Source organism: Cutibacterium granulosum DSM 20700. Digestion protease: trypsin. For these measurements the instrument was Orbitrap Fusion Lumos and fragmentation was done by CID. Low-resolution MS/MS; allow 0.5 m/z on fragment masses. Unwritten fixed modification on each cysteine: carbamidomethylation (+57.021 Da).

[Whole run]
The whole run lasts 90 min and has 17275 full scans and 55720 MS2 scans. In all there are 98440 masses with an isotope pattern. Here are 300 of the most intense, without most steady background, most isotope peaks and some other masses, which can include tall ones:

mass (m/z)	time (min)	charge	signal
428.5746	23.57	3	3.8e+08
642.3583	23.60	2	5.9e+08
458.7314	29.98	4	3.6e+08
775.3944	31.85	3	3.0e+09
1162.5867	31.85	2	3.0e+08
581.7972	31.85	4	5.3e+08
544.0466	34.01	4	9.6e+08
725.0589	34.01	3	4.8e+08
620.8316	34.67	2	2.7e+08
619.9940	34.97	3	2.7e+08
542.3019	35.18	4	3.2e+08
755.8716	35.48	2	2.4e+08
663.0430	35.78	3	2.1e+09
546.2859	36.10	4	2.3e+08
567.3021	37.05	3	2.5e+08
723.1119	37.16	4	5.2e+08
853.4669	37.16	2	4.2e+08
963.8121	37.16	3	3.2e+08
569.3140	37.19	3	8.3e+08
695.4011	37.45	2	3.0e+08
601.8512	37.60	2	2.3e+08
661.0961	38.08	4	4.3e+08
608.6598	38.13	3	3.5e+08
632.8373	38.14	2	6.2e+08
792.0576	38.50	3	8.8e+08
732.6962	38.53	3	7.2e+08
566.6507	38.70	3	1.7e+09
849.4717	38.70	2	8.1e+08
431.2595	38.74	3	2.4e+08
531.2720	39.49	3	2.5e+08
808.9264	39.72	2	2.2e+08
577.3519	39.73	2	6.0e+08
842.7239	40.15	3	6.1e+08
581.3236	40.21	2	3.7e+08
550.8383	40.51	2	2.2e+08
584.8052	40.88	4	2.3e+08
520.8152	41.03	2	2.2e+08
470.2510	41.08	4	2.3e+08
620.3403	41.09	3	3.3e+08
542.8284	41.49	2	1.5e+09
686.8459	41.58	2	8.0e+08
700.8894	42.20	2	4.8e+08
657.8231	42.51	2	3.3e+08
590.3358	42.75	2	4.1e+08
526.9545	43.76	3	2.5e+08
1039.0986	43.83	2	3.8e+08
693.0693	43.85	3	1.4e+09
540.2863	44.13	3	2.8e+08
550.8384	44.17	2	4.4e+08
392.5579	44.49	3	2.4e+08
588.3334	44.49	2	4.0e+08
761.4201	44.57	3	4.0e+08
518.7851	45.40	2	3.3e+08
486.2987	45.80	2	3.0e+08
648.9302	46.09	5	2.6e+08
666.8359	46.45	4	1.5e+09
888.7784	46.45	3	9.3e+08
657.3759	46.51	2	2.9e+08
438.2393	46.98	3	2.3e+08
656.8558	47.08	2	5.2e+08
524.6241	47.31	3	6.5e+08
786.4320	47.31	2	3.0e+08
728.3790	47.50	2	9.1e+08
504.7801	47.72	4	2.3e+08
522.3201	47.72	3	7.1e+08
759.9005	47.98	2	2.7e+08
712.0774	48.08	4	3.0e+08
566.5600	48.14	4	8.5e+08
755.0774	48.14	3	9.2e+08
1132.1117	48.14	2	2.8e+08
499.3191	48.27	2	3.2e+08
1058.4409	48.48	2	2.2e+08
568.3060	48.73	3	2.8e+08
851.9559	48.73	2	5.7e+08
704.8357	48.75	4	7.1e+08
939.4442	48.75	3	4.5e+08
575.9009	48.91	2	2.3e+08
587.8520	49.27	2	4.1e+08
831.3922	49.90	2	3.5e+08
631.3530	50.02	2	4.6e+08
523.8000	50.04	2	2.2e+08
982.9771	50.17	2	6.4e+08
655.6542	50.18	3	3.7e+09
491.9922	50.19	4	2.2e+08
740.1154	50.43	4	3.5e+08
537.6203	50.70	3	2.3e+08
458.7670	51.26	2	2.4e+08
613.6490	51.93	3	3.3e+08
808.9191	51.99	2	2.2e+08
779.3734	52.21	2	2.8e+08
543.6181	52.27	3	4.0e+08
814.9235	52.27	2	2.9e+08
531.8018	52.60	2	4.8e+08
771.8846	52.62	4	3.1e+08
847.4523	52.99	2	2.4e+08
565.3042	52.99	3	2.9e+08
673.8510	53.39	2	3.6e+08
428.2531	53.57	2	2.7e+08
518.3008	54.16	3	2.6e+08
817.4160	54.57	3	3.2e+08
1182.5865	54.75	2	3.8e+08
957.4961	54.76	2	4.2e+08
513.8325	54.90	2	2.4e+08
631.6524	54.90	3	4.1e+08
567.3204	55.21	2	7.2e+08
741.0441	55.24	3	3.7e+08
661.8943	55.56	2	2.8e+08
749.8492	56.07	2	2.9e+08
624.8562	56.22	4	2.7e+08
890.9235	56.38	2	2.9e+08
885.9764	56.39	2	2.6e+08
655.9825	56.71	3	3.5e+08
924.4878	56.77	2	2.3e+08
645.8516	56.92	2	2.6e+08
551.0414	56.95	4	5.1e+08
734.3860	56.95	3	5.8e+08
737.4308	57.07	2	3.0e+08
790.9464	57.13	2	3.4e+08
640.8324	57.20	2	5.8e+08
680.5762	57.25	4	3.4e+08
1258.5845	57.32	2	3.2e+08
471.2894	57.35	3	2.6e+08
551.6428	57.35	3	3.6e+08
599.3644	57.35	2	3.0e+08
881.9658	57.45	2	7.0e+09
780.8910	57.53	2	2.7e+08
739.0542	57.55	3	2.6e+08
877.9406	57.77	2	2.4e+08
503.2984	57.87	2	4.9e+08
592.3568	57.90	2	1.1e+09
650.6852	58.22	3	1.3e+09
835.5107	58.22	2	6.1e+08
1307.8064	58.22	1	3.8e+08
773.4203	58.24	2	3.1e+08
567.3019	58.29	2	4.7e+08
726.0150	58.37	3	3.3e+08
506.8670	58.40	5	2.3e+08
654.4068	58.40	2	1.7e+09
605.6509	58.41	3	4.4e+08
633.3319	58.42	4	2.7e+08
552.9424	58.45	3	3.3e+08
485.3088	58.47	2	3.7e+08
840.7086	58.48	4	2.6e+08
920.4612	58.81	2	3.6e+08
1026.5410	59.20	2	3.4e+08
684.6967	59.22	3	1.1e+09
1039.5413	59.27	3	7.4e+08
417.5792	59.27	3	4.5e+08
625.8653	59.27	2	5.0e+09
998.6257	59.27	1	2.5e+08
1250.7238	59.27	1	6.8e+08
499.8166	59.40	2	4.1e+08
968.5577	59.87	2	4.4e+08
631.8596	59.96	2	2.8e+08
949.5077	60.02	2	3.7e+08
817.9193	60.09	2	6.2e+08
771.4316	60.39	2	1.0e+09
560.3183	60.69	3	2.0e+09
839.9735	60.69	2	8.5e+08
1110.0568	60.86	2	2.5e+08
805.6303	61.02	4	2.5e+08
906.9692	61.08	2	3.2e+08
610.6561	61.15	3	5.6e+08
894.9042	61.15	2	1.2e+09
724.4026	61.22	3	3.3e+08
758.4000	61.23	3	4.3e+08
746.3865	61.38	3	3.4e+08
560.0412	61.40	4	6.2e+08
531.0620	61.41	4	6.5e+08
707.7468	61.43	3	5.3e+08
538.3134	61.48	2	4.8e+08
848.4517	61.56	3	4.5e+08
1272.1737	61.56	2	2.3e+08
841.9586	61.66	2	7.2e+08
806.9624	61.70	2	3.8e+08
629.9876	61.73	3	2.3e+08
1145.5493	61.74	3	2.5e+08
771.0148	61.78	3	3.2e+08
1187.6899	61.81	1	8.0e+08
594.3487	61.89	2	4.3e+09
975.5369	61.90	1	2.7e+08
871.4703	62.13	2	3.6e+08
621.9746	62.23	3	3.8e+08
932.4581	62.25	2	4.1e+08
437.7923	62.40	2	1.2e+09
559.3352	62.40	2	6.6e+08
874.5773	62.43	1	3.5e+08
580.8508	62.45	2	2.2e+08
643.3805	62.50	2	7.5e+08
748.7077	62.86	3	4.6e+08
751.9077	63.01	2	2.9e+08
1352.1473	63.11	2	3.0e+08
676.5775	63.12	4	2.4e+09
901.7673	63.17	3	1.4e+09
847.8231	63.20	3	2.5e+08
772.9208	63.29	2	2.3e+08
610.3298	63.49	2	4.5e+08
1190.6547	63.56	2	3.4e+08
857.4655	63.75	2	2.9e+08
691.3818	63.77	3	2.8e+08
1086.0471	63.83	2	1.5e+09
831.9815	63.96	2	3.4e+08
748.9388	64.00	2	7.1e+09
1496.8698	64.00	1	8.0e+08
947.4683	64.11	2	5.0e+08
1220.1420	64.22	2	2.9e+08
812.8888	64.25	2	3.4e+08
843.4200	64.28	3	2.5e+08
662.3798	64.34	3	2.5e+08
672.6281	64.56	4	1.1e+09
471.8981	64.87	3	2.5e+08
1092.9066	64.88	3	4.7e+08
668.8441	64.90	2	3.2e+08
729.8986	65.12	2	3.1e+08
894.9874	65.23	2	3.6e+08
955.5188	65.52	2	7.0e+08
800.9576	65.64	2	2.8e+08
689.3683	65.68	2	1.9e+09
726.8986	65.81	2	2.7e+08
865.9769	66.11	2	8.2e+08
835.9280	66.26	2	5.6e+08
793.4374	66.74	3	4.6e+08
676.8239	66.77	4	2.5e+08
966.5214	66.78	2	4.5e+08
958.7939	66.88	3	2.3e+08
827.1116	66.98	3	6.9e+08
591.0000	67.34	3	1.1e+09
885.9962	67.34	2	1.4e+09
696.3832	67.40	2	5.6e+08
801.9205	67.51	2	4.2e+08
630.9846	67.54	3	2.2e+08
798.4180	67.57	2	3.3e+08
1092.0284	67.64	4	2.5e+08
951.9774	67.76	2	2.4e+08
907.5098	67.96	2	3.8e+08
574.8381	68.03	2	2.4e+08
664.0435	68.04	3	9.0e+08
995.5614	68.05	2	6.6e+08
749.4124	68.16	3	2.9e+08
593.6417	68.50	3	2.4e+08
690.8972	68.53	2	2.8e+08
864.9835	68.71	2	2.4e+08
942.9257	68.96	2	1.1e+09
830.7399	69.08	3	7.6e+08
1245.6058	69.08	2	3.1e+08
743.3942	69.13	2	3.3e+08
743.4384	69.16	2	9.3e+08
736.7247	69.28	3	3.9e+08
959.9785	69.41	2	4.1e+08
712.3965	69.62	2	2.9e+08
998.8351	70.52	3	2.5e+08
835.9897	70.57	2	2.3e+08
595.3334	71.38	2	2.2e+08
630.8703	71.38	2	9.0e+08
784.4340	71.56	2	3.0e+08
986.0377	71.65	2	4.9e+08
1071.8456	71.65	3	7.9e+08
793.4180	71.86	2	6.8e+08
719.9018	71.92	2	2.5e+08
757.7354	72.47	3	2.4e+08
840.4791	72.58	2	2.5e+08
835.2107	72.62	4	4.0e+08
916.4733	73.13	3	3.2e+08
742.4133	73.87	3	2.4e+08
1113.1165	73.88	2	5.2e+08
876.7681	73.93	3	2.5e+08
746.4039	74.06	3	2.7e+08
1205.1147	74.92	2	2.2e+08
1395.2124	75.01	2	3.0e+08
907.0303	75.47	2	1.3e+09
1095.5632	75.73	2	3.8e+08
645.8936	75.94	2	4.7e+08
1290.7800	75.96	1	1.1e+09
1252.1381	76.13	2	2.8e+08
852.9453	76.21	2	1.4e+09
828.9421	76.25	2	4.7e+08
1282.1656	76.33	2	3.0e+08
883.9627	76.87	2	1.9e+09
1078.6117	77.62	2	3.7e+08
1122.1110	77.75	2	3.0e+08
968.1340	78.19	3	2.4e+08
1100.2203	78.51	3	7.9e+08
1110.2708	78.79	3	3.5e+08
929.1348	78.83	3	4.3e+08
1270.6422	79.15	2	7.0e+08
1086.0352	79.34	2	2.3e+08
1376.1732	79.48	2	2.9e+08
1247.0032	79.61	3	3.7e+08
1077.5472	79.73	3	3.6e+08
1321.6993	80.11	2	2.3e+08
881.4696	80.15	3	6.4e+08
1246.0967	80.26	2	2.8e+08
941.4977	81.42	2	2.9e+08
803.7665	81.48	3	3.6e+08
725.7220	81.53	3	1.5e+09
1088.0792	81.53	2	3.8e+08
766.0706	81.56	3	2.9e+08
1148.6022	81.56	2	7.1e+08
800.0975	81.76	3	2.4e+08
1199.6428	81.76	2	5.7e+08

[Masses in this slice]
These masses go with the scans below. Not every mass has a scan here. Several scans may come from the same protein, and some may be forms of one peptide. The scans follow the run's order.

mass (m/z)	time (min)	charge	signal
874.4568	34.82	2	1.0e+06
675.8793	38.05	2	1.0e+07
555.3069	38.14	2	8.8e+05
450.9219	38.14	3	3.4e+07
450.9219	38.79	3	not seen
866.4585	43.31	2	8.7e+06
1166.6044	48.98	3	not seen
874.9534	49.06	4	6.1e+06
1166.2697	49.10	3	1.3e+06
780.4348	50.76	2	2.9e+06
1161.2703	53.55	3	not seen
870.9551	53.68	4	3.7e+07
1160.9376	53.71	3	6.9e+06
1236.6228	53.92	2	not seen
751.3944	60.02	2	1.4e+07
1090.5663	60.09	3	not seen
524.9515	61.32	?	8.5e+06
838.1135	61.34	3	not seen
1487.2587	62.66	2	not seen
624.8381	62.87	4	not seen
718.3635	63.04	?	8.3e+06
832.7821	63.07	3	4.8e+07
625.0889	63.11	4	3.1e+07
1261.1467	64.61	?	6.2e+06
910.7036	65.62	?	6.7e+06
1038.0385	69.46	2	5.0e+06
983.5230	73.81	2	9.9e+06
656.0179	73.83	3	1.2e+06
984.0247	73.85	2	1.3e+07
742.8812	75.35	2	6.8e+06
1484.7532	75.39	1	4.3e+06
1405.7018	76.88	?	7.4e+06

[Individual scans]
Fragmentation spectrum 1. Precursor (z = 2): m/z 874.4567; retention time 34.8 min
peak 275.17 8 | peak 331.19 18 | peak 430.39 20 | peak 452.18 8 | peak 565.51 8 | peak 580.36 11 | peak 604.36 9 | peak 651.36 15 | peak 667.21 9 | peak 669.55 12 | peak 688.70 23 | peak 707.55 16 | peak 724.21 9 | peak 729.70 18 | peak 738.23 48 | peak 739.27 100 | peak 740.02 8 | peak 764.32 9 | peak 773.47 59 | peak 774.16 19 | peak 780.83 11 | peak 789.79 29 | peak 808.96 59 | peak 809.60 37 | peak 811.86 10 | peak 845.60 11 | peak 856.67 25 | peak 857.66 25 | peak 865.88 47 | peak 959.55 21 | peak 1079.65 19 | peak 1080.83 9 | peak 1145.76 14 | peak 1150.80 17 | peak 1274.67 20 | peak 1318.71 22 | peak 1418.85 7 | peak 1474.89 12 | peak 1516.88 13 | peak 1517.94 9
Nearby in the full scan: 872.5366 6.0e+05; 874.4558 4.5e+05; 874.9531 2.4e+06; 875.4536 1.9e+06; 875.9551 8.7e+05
Best candidate: VATPGTAASM(ox)GSSAIVVGR
Confidence: 0.90
Protein: Orotidine 5'-phosphate decarboxylase (pyrF, A0A9X5LTV6)
Peak annotations: 739.27 [y16^2]; 865.88 [precursor-H2O^2]; 789.79 [y17^2]; 1318.71 [b15]; 430.39 [y4]; 1079.65 [y11]; 331.19 [y3]; 1150.80 [y12]; 651.36 [b8-H2O]; 1516.88 [b17]; 669.55 [b8]; 845.60 [y9]; 580.36 [b7-H2O]; 1080.83 [y11+i]; 1517.94 [b17+i]

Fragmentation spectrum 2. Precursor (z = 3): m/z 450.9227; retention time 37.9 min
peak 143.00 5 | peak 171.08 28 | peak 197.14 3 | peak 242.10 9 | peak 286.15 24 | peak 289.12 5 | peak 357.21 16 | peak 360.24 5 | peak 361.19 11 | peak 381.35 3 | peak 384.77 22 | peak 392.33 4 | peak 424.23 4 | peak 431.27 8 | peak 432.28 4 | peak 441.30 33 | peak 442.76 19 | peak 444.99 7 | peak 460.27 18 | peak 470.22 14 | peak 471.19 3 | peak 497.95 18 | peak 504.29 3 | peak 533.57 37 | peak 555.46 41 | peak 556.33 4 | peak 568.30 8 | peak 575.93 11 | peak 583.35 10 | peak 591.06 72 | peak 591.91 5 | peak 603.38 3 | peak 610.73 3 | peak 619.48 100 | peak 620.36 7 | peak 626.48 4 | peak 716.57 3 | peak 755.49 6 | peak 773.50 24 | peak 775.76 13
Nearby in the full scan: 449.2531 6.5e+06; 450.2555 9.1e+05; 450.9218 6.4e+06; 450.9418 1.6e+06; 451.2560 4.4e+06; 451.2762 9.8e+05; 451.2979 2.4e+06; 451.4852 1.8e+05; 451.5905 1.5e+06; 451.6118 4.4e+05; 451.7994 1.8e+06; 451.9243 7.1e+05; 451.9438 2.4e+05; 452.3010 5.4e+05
Best candidate: LGADLLTVHAAGGR
Confidence: 0.99
Protein: Orotidine 5'-phosphate decarboxylase (pyrF, A0A9X5LTV6)
Peak annotations: 619.48 [y13^2]; 591.06 [y12^2]; 555.46 [y11^2]; 441.30 [y9^2]; 171.08 [b2]; 384.77 [y8^2]; 497.95 [y10^2]; 357.21 [b4]; 470.22 [b5]; 583.35 [b6]; 242.10 [b3]; 568.30 [y6]; 431.27 [y5]; 289.12 [y3]; 360.24 [y4]; 392.33 [b8^2]; 471.19 [b5+i]

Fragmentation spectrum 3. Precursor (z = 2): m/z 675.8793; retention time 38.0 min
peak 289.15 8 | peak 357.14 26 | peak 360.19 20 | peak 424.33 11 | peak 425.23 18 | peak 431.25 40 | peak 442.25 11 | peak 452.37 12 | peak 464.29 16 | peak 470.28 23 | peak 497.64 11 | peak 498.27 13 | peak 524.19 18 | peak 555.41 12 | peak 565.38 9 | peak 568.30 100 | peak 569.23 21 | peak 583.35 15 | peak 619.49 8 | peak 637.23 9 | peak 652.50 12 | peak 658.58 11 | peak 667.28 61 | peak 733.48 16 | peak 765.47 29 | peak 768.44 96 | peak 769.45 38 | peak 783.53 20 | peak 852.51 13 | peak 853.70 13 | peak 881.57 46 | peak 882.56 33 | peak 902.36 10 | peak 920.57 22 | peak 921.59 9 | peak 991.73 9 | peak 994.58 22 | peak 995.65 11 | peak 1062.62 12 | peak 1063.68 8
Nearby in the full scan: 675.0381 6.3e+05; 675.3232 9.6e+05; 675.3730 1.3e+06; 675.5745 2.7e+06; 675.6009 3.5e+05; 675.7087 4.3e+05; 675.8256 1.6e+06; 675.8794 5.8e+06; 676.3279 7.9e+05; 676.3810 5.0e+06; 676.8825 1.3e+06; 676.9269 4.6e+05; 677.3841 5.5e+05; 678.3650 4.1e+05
The same neutral mass as scan 2, at another charge and at about the same time. The peaks in common include scan 2's b4, b5, b6, y3, y4, y5, y6 and y13^2.
Best candidate: LGADLLTVHAAGGR
Confidence: 0.99
Protein: Orotidine 5'-phosphate decarboxylase (pyrF, A0A9X5LTV6)
Peak annotations: 568.30 [y6]; 768.44 [y8]; 881.57 [y9]; 431.25 [y5]; 769.45 [y8+i]; 882.56 [y9+i]; 765.47 [b8-H2O]; 357.14 [b4]; 470.28 [b5]; 920.57 [b9]; 994.58 [y10]; 569.23 [y6+i]; 360.19 [y4]; 783.53 [b8]; 583.35 [b6]; 1062.62 [b11]; 555.41 [a6 or y11^2]; 442.25 [a5]; 995.65 [y10+i]; 565.38 [b6-H2O]; 921.59 [b9+i]; 1063.68 [b11+i]; 289.15 [y3]; 619.49 [y13^2]

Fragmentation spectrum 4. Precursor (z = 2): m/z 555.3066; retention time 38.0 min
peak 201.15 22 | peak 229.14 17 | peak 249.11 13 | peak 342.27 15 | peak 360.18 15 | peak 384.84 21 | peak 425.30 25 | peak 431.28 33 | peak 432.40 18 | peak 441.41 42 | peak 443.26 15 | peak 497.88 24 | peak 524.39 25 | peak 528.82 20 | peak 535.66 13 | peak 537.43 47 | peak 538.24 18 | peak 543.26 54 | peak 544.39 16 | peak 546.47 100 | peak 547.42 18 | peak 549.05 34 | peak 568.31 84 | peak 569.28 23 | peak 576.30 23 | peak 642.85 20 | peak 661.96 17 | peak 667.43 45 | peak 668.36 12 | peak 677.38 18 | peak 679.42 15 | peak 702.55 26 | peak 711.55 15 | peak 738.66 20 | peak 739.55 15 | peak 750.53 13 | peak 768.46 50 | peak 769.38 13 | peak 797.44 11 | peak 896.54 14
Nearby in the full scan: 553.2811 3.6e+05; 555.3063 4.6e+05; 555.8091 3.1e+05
Relative to scan 3, this peptide measures about 241.15 Da lighter. Shared peaks include scan 3's y4, y5, y6 and y8. Shifted by that mass: that scan's b5 to 229.14 (b2 here), b6 to 342.27 (b3 here), b9 to 679.42 (b6 here).
Best candidate: DLLTVHAAGGR
Confidence: 0.99
Protein: Orotidine 5'-phosphate decarboxylase (pyrF, A0A9X5LTV6)
Peak annotations: 546.47 [precursor-H2O^2]; 568.31 [y6]; 768.46 [y8]; 667.43 [y7]; 441.41 [y9^2]; 431.28 [y5]; 524.39 [b5-H2O]; 425.30 [b4-H2O]; 497.88 [y10^2]; 569.28 [y6+i]; 201.15 [a2]; 384.84 [y8^2]; 229.14 [b2]; 679.42 [b6]; 342.27 [b3]; 443.26 [b4]; 360.18 [y4]; 769.38 [y8+i]; 750.53 [b7]; 668.36 [y7+i]

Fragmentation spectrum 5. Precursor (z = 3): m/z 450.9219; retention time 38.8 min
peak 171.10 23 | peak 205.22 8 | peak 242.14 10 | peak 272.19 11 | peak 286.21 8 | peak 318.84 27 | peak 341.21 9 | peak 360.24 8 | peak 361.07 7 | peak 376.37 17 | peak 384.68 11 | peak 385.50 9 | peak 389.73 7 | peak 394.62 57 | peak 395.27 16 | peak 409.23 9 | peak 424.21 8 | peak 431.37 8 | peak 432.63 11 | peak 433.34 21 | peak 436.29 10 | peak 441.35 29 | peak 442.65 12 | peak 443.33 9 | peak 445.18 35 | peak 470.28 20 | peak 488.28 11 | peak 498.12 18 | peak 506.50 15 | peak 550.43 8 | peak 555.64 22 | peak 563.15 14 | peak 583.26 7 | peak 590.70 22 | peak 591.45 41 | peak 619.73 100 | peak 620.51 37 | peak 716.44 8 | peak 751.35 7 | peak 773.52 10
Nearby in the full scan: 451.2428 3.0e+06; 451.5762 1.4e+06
The same neutral mass as scan 3, at another charge. Recurring here: that scan's b5, b6, y4, y5 and y13^2.
Best candidate: LGADLLTVHAAGGR
Confidence: 0.99
Protein: Orotidine 5'-phosphate decarboxylase (pyrF, A0A9X5LTV6)
Peak annotations: 619.73 [y13^2]; 394.62 [y12^3]; 445.18 [precursor-H2O^3]; 441.35 [y9^2]; 171.10 [b2]; 555.64 [y11^2]; 590.70 [y12^2]; 470.28 [b5]; 498.12 [y10^2]; 272.19 [y3-NH3]; 384.68 [y8^2]; 242.14 [b3]; 431.37 [y5]; 550.43 [y6-H2O]; 360.24 [y4]; 751.35 [y8-NH3]; 583.26 [b6]

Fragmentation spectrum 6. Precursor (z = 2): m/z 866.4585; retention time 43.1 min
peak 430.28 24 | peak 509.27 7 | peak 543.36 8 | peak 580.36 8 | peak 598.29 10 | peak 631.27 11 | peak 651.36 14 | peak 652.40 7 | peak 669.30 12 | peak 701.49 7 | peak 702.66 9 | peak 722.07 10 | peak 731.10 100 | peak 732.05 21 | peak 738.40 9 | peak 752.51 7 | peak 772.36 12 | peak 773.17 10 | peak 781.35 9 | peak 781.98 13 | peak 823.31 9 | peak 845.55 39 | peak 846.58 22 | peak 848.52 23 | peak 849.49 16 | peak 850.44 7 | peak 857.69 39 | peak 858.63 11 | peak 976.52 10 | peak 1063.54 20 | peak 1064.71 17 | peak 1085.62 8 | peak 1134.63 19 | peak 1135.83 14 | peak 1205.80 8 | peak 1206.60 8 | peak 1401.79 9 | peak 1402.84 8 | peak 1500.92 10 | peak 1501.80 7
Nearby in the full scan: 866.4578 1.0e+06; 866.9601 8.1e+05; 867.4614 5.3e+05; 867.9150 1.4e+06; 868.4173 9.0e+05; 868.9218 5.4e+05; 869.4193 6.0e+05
Relative to scan 1, the neutral mass is about 16.00 Da lighter. The peaks in common include that scan's b8, y4 and y9. Shifted by that mass, divided by the ion's charge: that scan's b17 to 1500.92, y11 to 1063.54, y12 to 1134.63, y16^2 to 731.10, y17^2 to 781.35.
Best candidate: VATPGTAASMGSSAIVVGR
Confidence: 0.99
Protein: Orotidine 5'-phosphate decarboxylase (pyrF, A0A9X5LTV6)
Peak annotations: 731.10 [y16^2]; 857.69 [precursor-H2O^2]; 845.55 [y9]; 430.28 [y4]; 846.58 [y9+i]; 1063.54 [y11]; 1134.63 [y12]; 1064.71 [y11+i]; 1135.83 [y12+i]; 651.36 [b8-H2O]; 669.30 [b8]; 772.36 [y17-H2O^2]; 1500.92 [b17]; 598.29 [b7]; 976.52 [y10]; 722.07 [y16-H2O^2]; 1401.79 [b16]; 738.40 [b9-H2O]; 781.35 [y17^2]; 1402.84 [b16+i]; 1205.80 [y13]; 580.36 [b7-H2O]; 543.36 [y5]; 509.27 [b6-H2O]; 1501.80 [b17+i]; 652.40 [b8-H2O+i]; 701.49 [y7]

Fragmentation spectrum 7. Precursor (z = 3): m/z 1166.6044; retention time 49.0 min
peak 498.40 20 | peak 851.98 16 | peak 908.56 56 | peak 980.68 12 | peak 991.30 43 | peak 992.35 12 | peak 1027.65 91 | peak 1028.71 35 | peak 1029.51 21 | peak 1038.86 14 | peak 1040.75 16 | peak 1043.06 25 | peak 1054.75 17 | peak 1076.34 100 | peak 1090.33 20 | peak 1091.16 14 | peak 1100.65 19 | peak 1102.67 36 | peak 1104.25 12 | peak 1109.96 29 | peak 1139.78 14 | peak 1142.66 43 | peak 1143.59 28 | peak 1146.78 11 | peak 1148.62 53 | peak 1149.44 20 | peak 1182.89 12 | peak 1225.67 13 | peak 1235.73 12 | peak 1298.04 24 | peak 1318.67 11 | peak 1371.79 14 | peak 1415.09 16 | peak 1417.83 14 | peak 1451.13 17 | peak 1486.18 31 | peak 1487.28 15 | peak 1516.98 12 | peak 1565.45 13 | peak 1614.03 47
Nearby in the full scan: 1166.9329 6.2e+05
Against scan 1, the neutral mass is about 1749.89 Da heavier. Shared peaks include that scan's b15 and b17. Shifted by that mass, divided by the ion's charge: scan 1's y16^2 to 1614.03 (y32^2 here).
Best candidate: VATPGTAASM(ox)GSSAIVVGRPITQ(deam)ADDPVAAYHTIR
Confidence: 0.55
Other contenders: VATPGTAASM(ox)GSSAIVVGRPITQADDPVAAYHTIR selected as M+1, probability 0.10
Either deamidation, or the instrument picked a heavier isotope.
Protein: Orotidine 5'-phosphate decarboxylase (pyrF, A0A9X5LTV6), if the peptide is right
Peak annotations, taking the likeliest candidate: 1076.34 [y32^3]; 1027.65 [y9]; 1614.03 [y32^2]; 1142.66 [y10]; 991.30 [y29^3 or y18^2]; 1028.71 [y9+i]; 1486.18 [y29^2]; 1109.96 [y33^3]; 1143.59 [y10+i]; 1298.04 [y25^2]; 1451.13 [y28^2]; 1415.09 [y27^2]; 1371.79 [y26^2]; 1417.83 [b16]; 1565.45 [y31^2]; 1182.89 [y22^2]; 1516.98 [b17]; 1318.67 [b15]

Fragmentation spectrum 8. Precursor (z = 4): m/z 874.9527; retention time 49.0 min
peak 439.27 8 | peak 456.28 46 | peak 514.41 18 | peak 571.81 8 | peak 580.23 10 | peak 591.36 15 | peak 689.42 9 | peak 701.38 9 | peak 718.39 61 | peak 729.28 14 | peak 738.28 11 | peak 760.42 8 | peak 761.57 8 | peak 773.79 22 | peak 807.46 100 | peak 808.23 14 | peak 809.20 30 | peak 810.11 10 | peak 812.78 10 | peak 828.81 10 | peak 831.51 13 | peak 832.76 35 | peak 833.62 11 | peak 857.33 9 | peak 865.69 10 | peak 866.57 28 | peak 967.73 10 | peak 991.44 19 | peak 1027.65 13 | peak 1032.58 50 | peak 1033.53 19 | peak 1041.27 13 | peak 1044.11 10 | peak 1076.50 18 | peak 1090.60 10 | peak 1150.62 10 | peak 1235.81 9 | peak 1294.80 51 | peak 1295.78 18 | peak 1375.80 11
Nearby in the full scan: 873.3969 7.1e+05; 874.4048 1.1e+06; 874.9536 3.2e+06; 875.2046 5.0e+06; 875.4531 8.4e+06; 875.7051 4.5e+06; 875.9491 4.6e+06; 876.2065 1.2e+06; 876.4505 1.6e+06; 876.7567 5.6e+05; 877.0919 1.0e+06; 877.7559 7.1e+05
Best candidate: VATPGTAASM(ox)GSSAIVVGRPITQADDPVAAYHTIR
Confidence: 0.60
Protein: Orotidine 5'-phosphate decarboxylase (pyrF, A0A9X5LTV6), if the peptide is right
Peak annotations: 514.41 [y9^2]; 1027.65 [y9]; 831.51 [y7]; 738.28 [b9-H2O]; 865.69 [b19^2 or y25^3]; 580.23 [b7-H2O]; 1235.81 [b26^2]; 689.42 [y5]; 760.42 [y6]; 571.81 [y10^2]

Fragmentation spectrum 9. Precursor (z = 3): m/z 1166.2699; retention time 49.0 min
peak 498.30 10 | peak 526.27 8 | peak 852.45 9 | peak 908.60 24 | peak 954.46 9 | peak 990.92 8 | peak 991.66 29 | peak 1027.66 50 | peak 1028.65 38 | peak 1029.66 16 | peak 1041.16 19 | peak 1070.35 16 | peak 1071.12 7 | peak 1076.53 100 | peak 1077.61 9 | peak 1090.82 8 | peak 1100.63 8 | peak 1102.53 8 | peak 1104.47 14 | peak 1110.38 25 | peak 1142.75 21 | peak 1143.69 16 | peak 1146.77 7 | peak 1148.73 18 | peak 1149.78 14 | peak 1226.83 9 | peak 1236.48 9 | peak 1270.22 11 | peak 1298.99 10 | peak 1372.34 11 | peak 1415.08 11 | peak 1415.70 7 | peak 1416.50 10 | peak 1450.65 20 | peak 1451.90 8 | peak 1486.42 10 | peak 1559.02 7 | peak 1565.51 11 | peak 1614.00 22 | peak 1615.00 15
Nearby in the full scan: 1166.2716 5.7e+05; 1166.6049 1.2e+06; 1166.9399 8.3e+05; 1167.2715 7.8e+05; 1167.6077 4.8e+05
Best candidate: VATPGTAASM(ox)GSSAIVVGRPITQADDPVAAYHTIR
Confidence: 0.60
Protein: Orotidine 5'-phosphate decarboxylase (pyrF, A0A9X5LTV6), if the peptide is right
Peak annotations: 1027.66 [y9]; 1028.65 [y9+i]; 1142.75 [y10]; 1450.65 [y28^2]; 1143.69 [y10+i]; 1415.08 [y27^2]; 1486.42 [b31^2]; 1226.83 [b26-H2O^2]; 526.27 [y4]; 1146.77 [y21^2]

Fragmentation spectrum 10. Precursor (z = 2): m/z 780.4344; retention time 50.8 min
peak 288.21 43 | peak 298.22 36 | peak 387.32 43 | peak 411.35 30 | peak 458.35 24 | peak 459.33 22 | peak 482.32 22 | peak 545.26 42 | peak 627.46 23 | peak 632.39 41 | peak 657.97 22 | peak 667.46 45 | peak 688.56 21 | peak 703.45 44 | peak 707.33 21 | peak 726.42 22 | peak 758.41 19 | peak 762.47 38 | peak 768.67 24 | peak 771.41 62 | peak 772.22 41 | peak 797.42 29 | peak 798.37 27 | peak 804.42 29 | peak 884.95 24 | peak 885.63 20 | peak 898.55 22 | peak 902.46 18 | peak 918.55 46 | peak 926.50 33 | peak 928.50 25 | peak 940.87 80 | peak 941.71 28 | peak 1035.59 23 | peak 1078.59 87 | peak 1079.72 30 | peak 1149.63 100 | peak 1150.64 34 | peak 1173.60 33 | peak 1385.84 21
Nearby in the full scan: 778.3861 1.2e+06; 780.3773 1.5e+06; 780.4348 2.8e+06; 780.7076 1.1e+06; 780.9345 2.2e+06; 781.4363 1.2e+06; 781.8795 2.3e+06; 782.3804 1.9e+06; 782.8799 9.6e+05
Best candidate: ALLIACNTASSAVLR
Confidence: 0.99
Protein: Glutamate racemase (murI, U1EW97)
Peak annotations: 1149.63 [y11]; 1078.59 [y10]; 771.41 [precursor-H2O^2]; 918.55 [y9]; 703.45 [y7]; 387.32 [y3]; 288.21 [y2]; 545.26 [y5]; 632.39 [y6]; 298.22 [b3]; 1150.64 [y11+i]; 1173.60 [b12]; 411.35 [b4]; 1079.72 [y10+i]; 804.42 [y8]; 928.50 [b9]; 458.35 [y4]; 482.32 [b5]; 688.56 [y13^2]; 1385.84 [b14]

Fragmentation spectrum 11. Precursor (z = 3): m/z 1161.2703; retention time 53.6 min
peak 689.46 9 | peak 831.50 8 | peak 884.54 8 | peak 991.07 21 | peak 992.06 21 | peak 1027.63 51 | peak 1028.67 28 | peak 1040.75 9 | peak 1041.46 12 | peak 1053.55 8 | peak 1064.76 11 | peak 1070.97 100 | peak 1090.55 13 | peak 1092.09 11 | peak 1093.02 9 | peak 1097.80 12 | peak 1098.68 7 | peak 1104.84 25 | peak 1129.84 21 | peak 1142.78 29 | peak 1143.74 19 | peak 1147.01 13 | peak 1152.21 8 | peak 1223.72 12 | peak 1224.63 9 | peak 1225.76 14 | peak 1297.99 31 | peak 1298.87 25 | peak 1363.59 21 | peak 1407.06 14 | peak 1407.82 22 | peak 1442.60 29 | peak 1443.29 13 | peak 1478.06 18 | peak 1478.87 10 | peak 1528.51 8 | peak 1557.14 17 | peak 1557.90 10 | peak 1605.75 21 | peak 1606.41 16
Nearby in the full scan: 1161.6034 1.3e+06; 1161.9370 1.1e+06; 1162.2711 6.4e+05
Best candidate: VATPGTAASMGSSAIVVGRPITQADDPVAAYHTIR selected as M+1
Confidence: 0.75
Other contenders: VATPGTAASMGSSAIVVGRPITQ(deam)ADDPVAAYHTIR, probability 0.20
Either deamidation, or the instrument picked a heavier isotope.
Protein: Orotidine 5'-phosphate decarboxylase (pyrF, A0A9X5LTV6)
Peak annotations, taking the likeliest candidate: 1070.97 [y32^3]; 1027.63 [y9]; 1297.99 [y25^2]; 1442.60 [y28^2]; 1142.78 [y10]; 1028.67 [y9+i]; 1605.75 [y32^2]; 1363.59 [y26^2]; 991.07 [y18^2]; 1143.74 [y10+i]; 1478.06 [y29^2 or b31^2]; 1557.14 [y31^2]; 1225.76 [y23^2]; 1407.06 [y27^2]; 1090.55 [y20^2 or a13]; 1147.01 [y21^2]; 1040.75 [y19^2]; 689.46 [y5]; 831.50 [y7]; 884.54 [y16^2]; 1528.51 [y30^2]

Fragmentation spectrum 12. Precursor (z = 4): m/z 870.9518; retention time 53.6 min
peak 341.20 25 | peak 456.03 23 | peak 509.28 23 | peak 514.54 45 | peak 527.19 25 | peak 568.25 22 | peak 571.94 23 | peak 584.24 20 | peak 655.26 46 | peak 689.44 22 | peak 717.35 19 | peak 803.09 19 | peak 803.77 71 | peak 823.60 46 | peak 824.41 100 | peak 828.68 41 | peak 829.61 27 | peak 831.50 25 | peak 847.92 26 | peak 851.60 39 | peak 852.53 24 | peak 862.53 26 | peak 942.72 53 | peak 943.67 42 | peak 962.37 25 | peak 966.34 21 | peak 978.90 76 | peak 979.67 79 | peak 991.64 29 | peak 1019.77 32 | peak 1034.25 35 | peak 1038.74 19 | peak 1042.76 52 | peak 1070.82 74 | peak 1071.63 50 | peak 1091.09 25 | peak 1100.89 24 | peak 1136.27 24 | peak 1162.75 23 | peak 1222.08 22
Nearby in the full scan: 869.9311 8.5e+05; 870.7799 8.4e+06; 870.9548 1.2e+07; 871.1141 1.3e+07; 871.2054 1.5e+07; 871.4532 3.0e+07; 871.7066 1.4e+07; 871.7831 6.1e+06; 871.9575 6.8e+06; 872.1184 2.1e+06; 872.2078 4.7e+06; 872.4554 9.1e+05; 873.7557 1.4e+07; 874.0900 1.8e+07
Best candidate: VATPGTAASMGSSAIVVGRPITQADDPVAAYHTIR
Confidence: 0.60
Protein: Orotidine 5'-phosphate decarboxylase (pyrF, A0A9X5LTV6), if the peptide is right
Peak annotations: 1070.82 [y32^3]; 514.54 [y9^2]; 527.19 [b6]; 341.20 [a4]; 962.37 [y17^2 or b21^2]; 831.50 [y7]; 509.28 [b6-H2O or y4-NH3]; 571.94 [y10^2]; 689.44 [y5]

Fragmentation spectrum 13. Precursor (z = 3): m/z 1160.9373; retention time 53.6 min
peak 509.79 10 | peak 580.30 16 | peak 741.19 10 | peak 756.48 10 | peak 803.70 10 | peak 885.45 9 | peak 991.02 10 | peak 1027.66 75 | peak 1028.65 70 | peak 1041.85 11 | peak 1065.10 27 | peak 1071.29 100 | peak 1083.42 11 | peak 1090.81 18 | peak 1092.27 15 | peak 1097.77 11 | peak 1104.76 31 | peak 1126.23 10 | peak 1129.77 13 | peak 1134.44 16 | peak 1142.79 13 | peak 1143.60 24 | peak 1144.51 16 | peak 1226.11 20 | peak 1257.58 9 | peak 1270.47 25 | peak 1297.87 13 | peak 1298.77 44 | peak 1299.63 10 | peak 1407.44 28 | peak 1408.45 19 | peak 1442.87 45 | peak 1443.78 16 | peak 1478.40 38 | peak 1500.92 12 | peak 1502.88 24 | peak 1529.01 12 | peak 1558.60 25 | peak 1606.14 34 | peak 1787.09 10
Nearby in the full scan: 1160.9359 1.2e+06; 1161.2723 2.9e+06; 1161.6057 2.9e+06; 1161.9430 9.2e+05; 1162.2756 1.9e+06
Best candidate: VATPGTAASMGSSAIVVGRPITQADDPVAAYHTIR
Confidence: 0.60
Protein: Orotidine 5'-phosphate decarboxylase (pyrF, A0A9X5LTV6), if the peptide is right
Peak annotations: 1027.66 [y9]; 1478.40 [b31^2]; 1226.11 [y23^2]; 580.30 [b7-H2O]; 1142.79 [y10]; 1297.87 [y25^2]; 1500.92 [b17]; 756.48 [b9]; 991.02 [y18^2]; 1257.58 [y11]

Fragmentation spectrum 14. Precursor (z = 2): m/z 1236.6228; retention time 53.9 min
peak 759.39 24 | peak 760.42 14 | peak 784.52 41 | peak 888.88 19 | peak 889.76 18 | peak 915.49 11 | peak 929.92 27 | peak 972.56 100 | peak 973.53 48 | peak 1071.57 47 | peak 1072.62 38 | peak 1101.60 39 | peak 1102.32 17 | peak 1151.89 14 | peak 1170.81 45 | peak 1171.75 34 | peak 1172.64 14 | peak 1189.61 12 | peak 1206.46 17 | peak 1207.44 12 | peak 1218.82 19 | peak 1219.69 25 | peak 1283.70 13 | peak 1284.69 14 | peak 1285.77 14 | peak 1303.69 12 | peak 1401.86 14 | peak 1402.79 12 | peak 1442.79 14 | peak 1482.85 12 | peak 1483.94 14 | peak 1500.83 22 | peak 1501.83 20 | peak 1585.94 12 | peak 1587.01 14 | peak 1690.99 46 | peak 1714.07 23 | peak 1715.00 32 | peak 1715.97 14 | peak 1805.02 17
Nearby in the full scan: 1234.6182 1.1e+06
Against scan 6, this peptide measures about 740.33 Da heavier. Recurring here: that scan's b16 and b17. Moved by the same mass, divided by the ion's charge: that scan's y4 to 1170.81 (y11 here), y5 to 1283.70 (y12 here), y9 to 1585.94 (y16 here), y17^2 to 1151.89 (y24^2 here).
Best candidate: VATPGTAASMGSSAIVVGRPITQADD
Confidence: 0.90
Protein: Orotidine 5'-phosphate decarboxylase (pyrF, A0A9X5LTV6)
Peak annotations: 972.56 [y9]; 973.53 [y9+i]; 1071.57 [y10]; 1170.81 [y11]; 784.52 [y16-H2O^2]; 1072.62 [y10+i]; 1171.75 [y11+i]; 759.39 [y7]; 1714.07 [b19]; 1500.83 [b17]; 1501.83 [b17+i]; 1587.01 [y16+i]; 1483.94 [b17-H2O+i]; 1151.89 [y24^2]; 1285.77 [b15-H2O+i]; 1401.86 [b16]; 760.42 [y7+i]; 1284.69 [b15-H2O]; 1283.70 [y12]; 1189.61 [b14]; 1482.85 [b17-H2O]; 1585.94 [y16]; 1402.79 [b16+i]; 915.49 [y8]

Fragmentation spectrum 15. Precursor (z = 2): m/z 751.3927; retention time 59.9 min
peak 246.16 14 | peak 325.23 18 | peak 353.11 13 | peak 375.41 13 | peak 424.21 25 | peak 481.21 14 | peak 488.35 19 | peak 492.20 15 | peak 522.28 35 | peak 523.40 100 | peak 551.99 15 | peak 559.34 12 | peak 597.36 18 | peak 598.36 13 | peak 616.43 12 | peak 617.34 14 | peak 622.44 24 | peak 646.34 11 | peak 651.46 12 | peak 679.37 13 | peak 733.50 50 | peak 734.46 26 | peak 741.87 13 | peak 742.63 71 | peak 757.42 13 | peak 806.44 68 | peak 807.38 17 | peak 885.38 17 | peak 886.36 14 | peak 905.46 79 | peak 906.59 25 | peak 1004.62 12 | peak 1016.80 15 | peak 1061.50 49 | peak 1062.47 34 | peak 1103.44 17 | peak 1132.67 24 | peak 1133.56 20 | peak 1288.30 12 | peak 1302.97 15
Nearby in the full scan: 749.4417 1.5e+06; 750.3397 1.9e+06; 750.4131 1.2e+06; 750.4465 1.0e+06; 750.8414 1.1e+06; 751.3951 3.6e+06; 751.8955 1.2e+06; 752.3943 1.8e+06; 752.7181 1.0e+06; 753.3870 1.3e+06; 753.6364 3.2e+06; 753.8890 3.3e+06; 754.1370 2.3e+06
Best candidate: QAGLAGVVCSALEAR
Confidence: 0.99
Protein: Orotidine 5'-phosphate decarboxylase (pyrF, A0A9X5LTV6)
Peak annotations: 905.46 [y8]; 742.63 [precursor-H2O^2]; 806.44 [y7]; 1061.50 [y10]; 522.28 [y10-H2O^2]; 1062.47 [y10+i]; 424.21 [b5-NH3]; 906.59 [y8+i]; 1132.67 [y11]; 1133.56 [y11+i]; 488.35 [y4]; 597.36 [b7]; 807.38 [y7+i]; 246.16 [y2]; 481.21 [b6-NH3]; 353.11 [b4-NH3]; 375.41 [y3]; 679.37 [b8-NH3]; 559.34 [y5]; 1004.62 [y9]; 646.34 [y6]

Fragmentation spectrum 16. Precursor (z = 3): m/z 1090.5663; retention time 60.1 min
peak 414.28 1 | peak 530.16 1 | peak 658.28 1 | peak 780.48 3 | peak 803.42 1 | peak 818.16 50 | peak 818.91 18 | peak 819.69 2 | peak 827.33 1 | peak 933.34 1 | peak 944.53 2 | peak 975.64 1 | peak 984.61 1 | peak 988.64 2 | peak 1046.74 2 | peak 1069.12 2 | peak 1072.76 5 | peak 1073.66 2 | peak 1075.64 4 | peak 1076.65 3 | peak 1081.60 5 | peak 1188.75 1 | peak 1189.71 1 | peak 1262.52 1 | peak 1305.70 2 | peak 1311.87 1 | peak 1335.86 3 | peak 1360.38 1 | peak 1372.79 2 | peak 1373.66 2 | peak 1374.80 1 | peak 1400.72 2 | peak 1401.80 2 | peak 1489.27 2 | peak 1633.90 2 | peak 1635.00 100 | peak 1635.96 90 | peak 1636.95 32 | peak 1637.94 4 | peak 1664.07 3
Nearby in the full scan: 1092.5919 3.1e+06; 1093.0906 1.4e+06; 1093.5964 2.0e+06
Best candidate: unidentified

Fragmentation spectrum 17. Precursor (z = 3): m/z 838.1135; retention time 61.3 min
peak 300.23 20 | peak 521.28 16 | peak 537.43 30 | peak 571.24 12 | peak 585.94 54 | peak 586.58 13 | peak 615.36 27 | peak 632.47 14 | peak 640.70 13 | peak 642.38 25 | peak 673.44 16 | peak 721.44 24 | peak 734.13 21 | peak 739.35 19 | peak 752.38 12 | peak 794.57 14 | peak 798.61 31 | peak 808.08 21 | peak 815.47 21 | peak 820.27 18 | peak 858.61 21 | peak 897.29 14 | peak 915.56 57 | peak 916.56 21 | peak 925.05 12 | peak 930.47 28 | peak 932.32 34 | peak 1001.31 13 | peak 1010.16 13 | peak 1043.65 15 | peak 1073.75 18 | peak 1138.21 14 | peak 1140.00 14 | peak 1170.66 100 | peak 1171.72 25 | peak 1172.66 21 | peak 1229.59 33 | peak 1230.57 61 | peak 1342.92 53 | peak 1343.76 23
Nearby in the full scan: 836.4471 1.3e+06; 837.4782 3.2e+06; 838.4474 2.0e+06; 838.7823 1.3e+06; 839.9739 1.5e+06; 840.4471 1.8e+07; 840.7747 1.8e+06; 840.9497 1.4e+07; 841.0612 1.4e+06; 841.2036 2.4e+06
Best candidate: M(ox)DTSRPIIALDLPSAGHALGFVSK
Confidence: 0.90
Protein: Orotidine 5'-phosphate decarboxylase (pyrF, A0A9X5LTV6)
Peak annotations: 1170.66 [y12]; 915.56 [y9]; 585.94 [y12^2]; 1342.92 [b12]; 932.32 [b18^2]; 1229.59 [b11]; 537.43 [y5]; 930.47 [b8]; 615.36 [b11^2]; 1171.72 [y12+i]; 642.38 [y13^2]; 721.44 [y7]; 1343.76 [b12+i]; 858.61 [y8]; 916.56 [y9+i]; 1073.75 [y11]; 1140.00 [b22^2]; 632.47 [y6-H2O]

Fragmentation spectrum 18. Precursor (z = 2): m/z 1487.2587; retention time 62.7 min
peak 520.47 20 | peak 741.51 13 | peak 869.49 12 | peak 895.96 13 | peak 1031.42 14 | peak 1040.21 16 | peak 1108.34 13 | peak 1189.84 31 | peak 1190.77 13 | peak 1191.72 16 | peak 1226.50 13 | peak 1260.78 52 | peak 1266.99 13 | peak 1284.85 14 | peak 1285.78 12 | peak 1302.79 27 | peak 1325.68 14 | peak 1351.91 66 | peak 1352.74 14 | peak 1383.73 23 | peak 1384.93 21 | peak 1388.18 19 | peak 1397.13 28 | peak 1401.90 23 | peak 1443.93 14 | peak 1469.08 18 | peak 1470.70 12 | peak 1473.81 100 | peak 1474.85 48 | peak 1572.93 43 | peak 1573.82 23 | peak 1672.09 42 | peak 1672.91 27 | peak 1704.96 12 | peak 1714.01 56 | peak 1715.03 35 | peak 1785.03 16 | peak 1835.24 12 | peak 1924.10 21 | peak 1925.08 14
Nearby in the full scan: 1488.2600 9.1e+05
Relative to scan 14, the neutral mass is about 501.27 Da heavier. Shared peaks include that scan's b14, b16 and b19. Moved by the same mass: scan 14's y7 to 1260.78 (y12 here), y9 to 1473.81 (y14 here), y10 to 1572.93 (y15 here), y11 to 1672.09 (y16 here), y12 to 1785.03 (y17 here).
Best candidate: VATPGTAASMGSSAIVVGRPITQADDPVAAY
Confidence: 0.90
Protein: Orotidine 5'-phosphate decarboxylase (pyrF, A0A9X5LTV6)
Peak annotations: 1473.81 [y14]; 1351.91 [y28^2]; 1714.01 [b19]; 1260.78 [y12]; 1474.85 [y14+i]; 1572.93 [y15]; 1672.09 [y16]; 1715.03 [b19+i]; 1189.84 [b14]; 1397.13 [b30^2]; 1672.91 [y16+i]; 1302.79 [b15]; 1401.90 [b16]; 1383.73 [b16-H2O]; 1573.82 [y15+i]; 1384.93 [b16-H2O+i]; 1924.10 [b21]; 520.47 [y5]; 1785.03 [y17]; 1284.85 [b15-H2O]; 1031.42 [b12]; 1925.08 [b21+i]; 1190.77 [b14+i]; 1285.78 [b15-H2O+i]; 869.49 [b10-H2O]

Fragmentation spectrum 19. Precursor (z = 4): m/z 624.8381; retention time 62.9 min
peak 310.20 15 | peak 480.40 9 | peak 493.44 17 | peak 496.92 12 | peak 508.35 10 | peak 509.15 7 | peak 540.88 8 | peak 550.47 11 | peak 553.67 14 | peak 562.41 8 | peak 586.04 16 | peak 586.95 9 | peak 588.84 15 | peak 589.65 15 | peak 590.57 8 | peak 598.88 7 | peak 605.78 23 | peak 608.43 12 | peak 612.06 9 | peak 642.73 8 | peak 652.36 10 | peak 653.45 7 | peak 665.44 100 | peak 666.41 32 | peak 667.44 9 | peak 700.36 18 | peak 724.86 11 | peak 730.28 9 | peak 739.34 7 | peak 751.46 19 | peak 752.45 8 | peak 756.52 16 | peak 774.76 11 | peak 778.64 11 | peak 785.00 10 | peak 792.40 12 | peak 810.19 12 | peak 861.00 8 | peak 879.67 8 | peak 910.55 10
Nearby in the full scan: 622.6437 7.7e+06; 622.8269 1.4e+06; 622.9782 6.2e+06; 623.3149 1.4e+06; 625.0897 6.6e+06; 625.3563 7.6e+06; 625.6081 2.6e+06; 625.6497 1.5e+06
Best candidate: MDTSRPIIALDLPSAGHALGFVSK
Confidence: 0.90
Protein: Orotidine 5'-phosphate decarboxylase (pyrF, A0A9X5LTV6)
Peak annotations: 700.36 [y14^2]; 493.44 [b9^2]; 586.04 [y12^2]; 792.40 [y16^2]; 480.40 [y4]; 879.67 [b17-H2O^2]; 642.73 [y13^2]

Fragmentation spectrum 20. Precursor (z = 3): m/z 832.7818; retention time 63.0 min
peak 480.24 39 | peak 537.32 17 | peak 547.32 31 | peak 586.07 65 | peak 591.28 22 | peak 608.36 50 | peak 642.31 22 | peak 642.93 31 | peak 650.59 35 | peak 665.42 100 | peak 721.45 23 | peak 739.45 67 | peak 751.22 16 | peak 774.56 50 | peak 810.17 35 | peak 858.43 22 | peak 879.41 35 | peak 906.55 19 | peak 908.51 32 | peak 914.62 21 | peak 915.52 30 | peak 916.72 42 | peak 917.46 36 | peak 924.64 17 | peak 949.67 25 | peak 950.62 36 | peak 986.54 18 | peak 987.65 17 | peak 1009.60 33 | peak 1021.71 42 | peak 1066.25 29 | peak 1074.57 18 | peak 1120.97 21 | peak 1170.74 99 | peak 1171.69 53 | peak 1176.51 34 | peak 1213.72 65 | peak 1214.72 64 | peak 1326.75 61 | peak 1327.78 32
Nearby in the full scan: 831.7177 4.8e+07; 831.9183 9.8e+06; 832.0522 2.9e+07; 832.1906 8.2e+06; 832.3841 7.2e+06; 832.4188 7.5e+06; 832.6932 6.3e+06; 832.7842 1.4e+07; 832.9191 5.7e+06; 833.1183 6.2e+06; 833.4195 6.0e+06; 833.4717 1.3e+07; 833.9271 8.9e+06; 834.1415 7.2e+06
The same neutral mass as scan 19, in a different charge state and at about the same time. Shared peaks include that scan's y4, y12^2 and y13^2.
Best candidate: MDTSRPIIALDLPSAGHALGFVSK
Confidence: 0.90
Protein: Orotidine 5'-phosphate decarboxylase (pyrF, A0A9X5LTV6)
Peak annotations: 1170.74 [y12]; 1213.72 [b11]; 586.07 [y12^2]; 1326.75 [b12]; 1171.69 [y12+i]; 480.24 [y4]; 650.59 [y6]; 1327.78 [b12+i]; 915.52 [y9]; 1066.25 [y21-H2O^2]; 721.45 [y7]; 858.43 [y8]; 642.31 [y13^2]; 591.28 [b5]; 914.62 [b8]; 986.54 [y10]; 537.32 [y5]; 751.22 [y22^3]

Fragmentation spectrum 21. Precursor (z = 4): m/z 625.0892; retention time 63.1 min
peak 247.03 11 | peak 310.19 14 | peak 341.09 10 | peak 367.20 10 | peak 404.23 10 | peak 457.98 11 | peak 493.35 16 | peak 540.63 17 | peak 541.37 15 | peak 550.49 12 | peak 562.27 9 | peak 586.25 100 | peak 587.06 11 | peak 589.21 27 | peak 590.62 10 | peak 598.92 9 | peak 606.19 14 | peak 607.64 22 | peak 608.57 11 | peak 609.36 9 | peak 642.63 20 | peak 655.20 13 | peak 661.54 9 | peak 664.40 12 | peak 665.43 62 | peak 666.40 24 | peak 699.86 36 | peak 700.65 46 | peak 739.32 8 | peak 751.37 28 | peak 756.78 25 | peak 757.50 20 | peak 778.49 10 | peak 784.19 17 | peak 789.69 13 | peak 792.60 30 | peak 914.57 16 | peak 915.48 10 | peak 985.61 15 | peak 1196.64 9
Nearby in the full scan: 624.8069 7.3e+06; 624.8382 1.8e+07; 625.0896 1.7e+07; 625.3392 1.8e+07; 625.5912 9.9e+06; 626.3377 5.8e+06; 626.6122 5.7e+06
Best candidate: MDTSRPIIALDLPSAGHALGFVSK selected as M+1
Confidence: 0.90
Protein: Orotidine 5'-phosphate decarboxylase (pyrF, A0A9X5LTV6)
Peak annotations: 586.25 [y12^2]; 699.86 [y14^2]; 756.78 [y15^2]; 607.64 [b11^2]; 642.63 [y13^2]; 914.57 [b8]; 493.35 [b9^2]; 985.61 [b9]; 247.03 [b2]; 457.98 [b8^2]; 1196.64 [b11-NH3]

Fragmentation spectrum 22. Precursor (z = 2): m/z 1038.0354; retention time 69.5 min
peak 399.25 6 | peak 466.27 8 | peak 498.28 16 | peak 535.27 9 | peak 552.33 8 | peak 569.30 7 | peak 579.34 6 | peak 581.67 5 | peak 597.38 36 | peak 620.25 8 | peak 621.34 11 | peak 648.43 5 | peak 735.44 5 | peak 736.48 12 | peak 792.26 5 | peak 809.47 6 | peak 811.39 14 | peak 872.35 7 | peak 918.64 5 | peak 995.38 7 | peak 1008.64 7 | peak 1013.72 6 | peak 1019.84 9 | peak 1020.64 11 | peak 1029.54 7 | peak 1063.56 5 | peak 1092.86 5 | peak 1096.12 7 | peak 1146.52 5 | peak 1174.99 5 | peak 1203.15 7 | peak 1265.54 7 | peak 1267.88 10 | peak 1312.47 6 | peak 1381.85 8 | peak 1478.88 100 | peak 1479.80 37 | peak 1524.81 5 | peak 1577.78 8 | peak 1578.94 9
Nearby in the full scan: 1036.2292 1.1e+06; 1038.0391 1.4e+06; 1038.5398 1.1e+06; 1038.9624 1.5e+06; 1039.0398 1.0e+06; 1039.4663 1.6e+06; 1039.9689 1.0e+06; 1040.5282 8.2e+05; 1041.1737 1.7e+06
Best candidate: AVVDLVPNEDIVYLGDTSR
Confidence: 0.90
Protein: Glutamate racemase (murI, U1EW97)
Peak annotations: 1478.88 [y13]; 1479.80 [y13+i]; 597.38 [b6]; 498.28 [b5]; 811.39 [y7]; 535.27 [y5]; 1578.94 [y14+i]; 1381.85 [y12]; 1577.78 [y14]; 569.30 [a6]; 579.34 [b6-H2O]; 648.43 [y6]

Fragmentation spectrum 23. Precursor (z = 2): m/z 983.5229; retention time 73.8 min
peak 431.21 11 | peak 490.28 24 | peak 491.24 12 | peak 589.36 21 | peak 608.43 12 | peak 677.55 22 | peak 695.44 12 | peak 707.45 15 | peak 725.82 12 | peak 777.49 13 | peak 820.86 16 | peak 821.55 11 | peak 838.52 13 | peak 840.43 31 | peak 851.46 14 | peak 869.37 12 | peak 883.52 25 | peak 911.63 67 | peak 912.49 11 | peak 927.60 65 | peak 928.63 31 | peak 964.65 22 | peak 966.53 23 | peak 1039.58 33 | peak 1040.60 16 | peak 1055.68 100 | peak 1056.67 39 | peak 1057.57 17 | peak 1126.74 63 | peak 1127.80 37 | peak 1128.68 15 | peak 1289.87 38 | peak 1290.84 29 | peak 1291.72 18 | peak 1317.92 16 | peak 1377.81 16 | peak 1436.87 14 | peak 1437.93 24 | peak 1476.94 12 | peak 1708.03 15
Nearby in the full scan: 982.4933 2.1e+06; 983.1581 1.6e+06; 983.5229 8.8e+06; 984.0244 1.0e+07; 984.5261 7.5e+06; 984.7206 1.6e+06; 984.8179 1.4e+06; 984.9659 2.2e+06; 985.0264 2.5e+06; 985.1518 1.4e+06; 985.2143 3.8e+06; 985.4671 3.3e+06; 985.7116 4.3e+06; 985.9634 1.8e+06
Best candidate: VGMELFYAAGPQIVTELK
Confidence: 0.90
Protein: Orotidine 5'-phosphate decarboxylase (pyrF, A0A9X5LTV6)
Peak annotations: 1055.68 [y10]; 911.63 [b8]; 927.60 [y8]; 1126.74 [y11]; 1056.67 [y10+i]; 1289.87 [y12]; 1127.80 [y11+i]; 1039.58 [b10]; 840.43 [b7]; 928.63 [y8+i]; 1290.84 [y12+i]; 883.52 [a8]; 490.28 [y4]; 677.55 [b6]; 589.36 [y5]; 1040.60 [b10+i]; 1377.81 [b13]; 1436.87 [y13]; 1476.94 [b14]; 912.49 [b8+i]

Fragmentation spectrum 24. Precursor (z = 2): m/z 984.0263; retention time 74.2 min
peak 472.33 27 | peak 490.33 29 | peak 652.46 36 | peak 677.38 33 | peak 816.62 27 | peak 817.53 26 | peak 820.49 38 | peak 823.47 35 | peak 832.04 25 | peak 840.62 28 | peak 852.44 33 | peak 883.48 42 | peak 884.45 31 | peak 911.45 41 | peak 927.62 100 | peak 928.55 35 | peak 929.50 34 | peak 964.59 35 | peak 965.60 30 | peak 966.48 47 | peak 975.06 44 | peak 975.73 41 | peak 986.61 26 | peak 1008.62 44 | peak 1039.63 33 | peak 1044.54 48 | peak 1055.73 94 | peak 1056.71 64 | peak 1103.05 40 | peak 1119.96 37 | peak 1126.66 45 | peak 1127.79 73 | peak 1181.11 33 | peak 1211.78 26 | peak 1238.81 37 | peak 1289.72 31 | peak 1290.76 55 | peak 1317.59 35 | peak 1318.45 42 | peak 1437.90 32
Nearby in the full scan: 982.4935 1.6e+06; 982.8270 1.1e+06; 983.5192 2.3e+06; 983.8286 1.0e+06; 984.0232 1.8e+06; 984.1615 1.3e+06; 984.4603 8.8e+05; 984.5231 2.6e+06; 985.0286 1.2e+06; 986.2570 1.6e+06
Best candidate: VGMELFYAAGPQIVTELK selected as M+1
Confidence: 0.90
Protein: Orotidine 5'-phosphate decarboxylase (pyrF, A0A9X5LTV6)
Peak annotations: 927.62 [y8]; 1055.73 [y10]; 1056.71 [y10+i]; 1126.66 [y11]; 911.45 [b8]; 928.55 [y8+i]; 1039.63 [b10]; 677.38 [b6]; 1289.72 [y12]; 490.33 [y4]; 840.62 [b7]; 472.33 [y4-H2O]

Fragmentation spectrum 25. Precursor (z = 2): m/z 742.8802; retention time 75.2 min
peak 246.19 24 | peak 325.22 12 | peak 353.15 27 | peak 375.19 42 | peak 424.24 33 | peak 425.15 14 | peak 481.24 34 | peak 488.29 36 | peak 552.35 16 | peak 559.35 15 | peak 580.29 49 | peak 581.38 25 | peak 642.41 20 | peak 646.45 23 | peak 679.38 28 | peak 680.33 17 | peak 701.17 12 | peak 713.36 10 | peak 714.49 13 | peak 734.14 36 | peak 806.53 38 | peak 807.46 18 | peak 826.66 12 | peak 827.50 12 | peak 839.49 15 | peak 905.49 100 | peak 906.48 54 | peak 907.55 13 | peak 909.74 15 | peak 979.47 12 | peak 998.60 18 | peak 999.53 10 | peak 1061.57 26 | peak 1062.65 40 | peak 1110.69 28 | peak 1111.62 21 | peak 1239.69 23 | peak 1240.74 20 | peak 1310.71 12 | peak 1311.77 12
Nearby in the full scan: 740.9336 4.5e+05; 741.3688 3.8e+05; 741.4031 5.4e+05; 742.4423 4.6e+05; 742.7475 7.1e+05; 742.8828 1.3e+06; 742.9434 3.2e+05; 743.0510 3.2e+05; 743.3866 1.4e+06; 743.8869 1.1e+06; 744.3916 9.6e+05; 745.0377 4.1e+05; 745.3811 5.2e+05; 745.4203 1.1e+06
Relative to scan 15, this peptide measures about 17.03 Da lighter. Recurring here: scan 15's y2, y3, y4, y5, y6, y7, y8 and y10. Shifted by that mass: that scan's b7 to 580.29.
Best candidate: (pyro)-QAGLAGVVCSALEAR
Confidence: 0.99
Protein: Orotidine 5'-phosphate decarboxylase (pyrF, A0A9X5LTV6)
Peak annotations: 905.49 [y8]; 906.48 [y8+i]; 580.29 [b7]; 375.19 [y3]; 806.53 [y7]; 488.29 [y4]; 734.14 [precursor-H2O^2]; 481.24 [b6]; 424.24 [b5]; 679.38 [b8]; 1110.69 [b12]; 353.15 [b4]; 1061.57 [y10]; 581.38 [b7+i]; 246.19 [y2]; 646.45 [y6]; 1239.69 [b13]; 1111.62 [b12+i]; 1240.74 [b13+i]; 807.46 [y7+i]; 552.35 [a7]; 839.49 [b9]; 559.35 [y5]; 325.22 [a4]; 979.47 [b11-H2O]; 1310.71 [b14]

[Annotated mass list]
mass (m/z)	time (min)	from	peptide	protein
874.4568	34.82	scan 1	VATPGTAASM(ox)GSSAIVVGR	pyrF
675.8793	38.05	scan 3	LGADLLTVHAAGGR	pyrF
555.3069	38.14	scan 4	DLLTVHAAGGR	pyrF
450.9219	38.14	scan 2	LGADLLTVHAAGGR	pyrF
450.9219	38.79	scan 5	LGADLLTVHAAGGR	pyrF
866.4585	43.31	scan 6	VATPGTAASMGSSAIVVGR	pyrF
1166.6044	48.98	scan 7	VATPGTAASM(ox)GSSAIVVGRPITQ(deam)ADDPVAAYHTIR (uncertain)	pyrF, if the peptide is right
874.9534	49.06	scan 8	VATPGTAASM(ox)GSSAIVVGRPITQADDPVAAYHTIR (uncertain)	pyrF, if the peptide is right
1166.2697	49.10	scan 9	VATPGTAASM(ox)GSSAIVVGRPITQADDPVAAYHTIR (uncertain)	pyrF, if the peptide is right
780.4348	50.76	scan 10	ALLIACNTASSAVLR	murI
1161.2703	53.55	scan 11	VATPGTAASMGSSAIVVGRPITQADDPVAAYHTIR selected as M+1 (uncertain)	pyrF
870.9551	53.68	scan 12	VATPGTAASMGSSAIVVGRPITQADDPVAAYHTIR (uncertain)	pyrF, if the peptide is right
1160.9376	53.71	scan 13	VATPGTAASMGSSAIVVGRPITQADDPVAAYHTIR (uncertain)	pyrF, if the peptide is right
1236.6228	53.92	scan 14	VATPGTAASMGSSAIVVGRPITQADD	pyrF
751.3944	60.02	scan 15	QAGLAGVVCSALEAR	pyrF
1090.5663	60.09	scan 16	unassigned	-
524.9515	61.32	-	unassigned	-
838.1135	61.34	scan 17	M(ox)DTSRPIIALDLPSAGHALGFVSK	pyrF
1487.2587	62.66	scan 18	VATPGTAASMGSSAIVVGRPITQADDPVAAY	pyrF
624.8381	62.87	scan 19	MDTSRPIIALDLPSAGHALGFVSK	pyrF
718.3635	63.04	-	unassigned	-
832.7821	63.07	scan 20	MDTSRPIIALDLPSAGHALGFVSK	pyrF
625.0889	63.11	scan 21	MDTSRPIIALDLPSAGHALGFVSK selected as M+1	pyrF
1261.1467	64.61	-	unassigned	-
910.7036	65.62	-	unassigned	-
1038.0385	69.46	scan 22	AVVDLVPNEDIVYLGDTSR	murI
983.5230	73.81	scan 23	VGMELFYAAGPQIVTELK	pyrF
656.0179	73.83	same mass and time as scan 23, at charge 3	VGMELFYAAGPQIVTELK	pyrF
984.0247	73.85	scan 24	VGMELFYAAGPQIVTELK selected as M+1	pyrF
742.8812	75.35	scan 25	(pyro)-QAGLAGVVCSALEAR	pyrF
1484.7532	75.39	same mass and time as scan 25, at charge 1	(pyro)-QAGLAGVVCSALEAR	pyrF
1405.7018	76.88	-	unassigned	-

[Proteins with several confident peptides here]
- Scans 1, 2, 3, 4, 5, 6, 11, 14, 15, 17, 18, 19, 20, 21, 23, 24 and 25: 9 peptides of Orotidine 5'-phosphate decarboxylase (pyrF, A0A9X5LTV6). These scans cover residues 1-24, 34-51, 80-93, 149-163 and 193-227 of its 236 residues. Scans 7, 8, 9, 12 and 13 may belong here too.
- Scans 10 and 22: 2 peptides of Glutamate racemase (murI, U1EW97). These scans cover residues 53-71 and 100-114 of its 310 residues.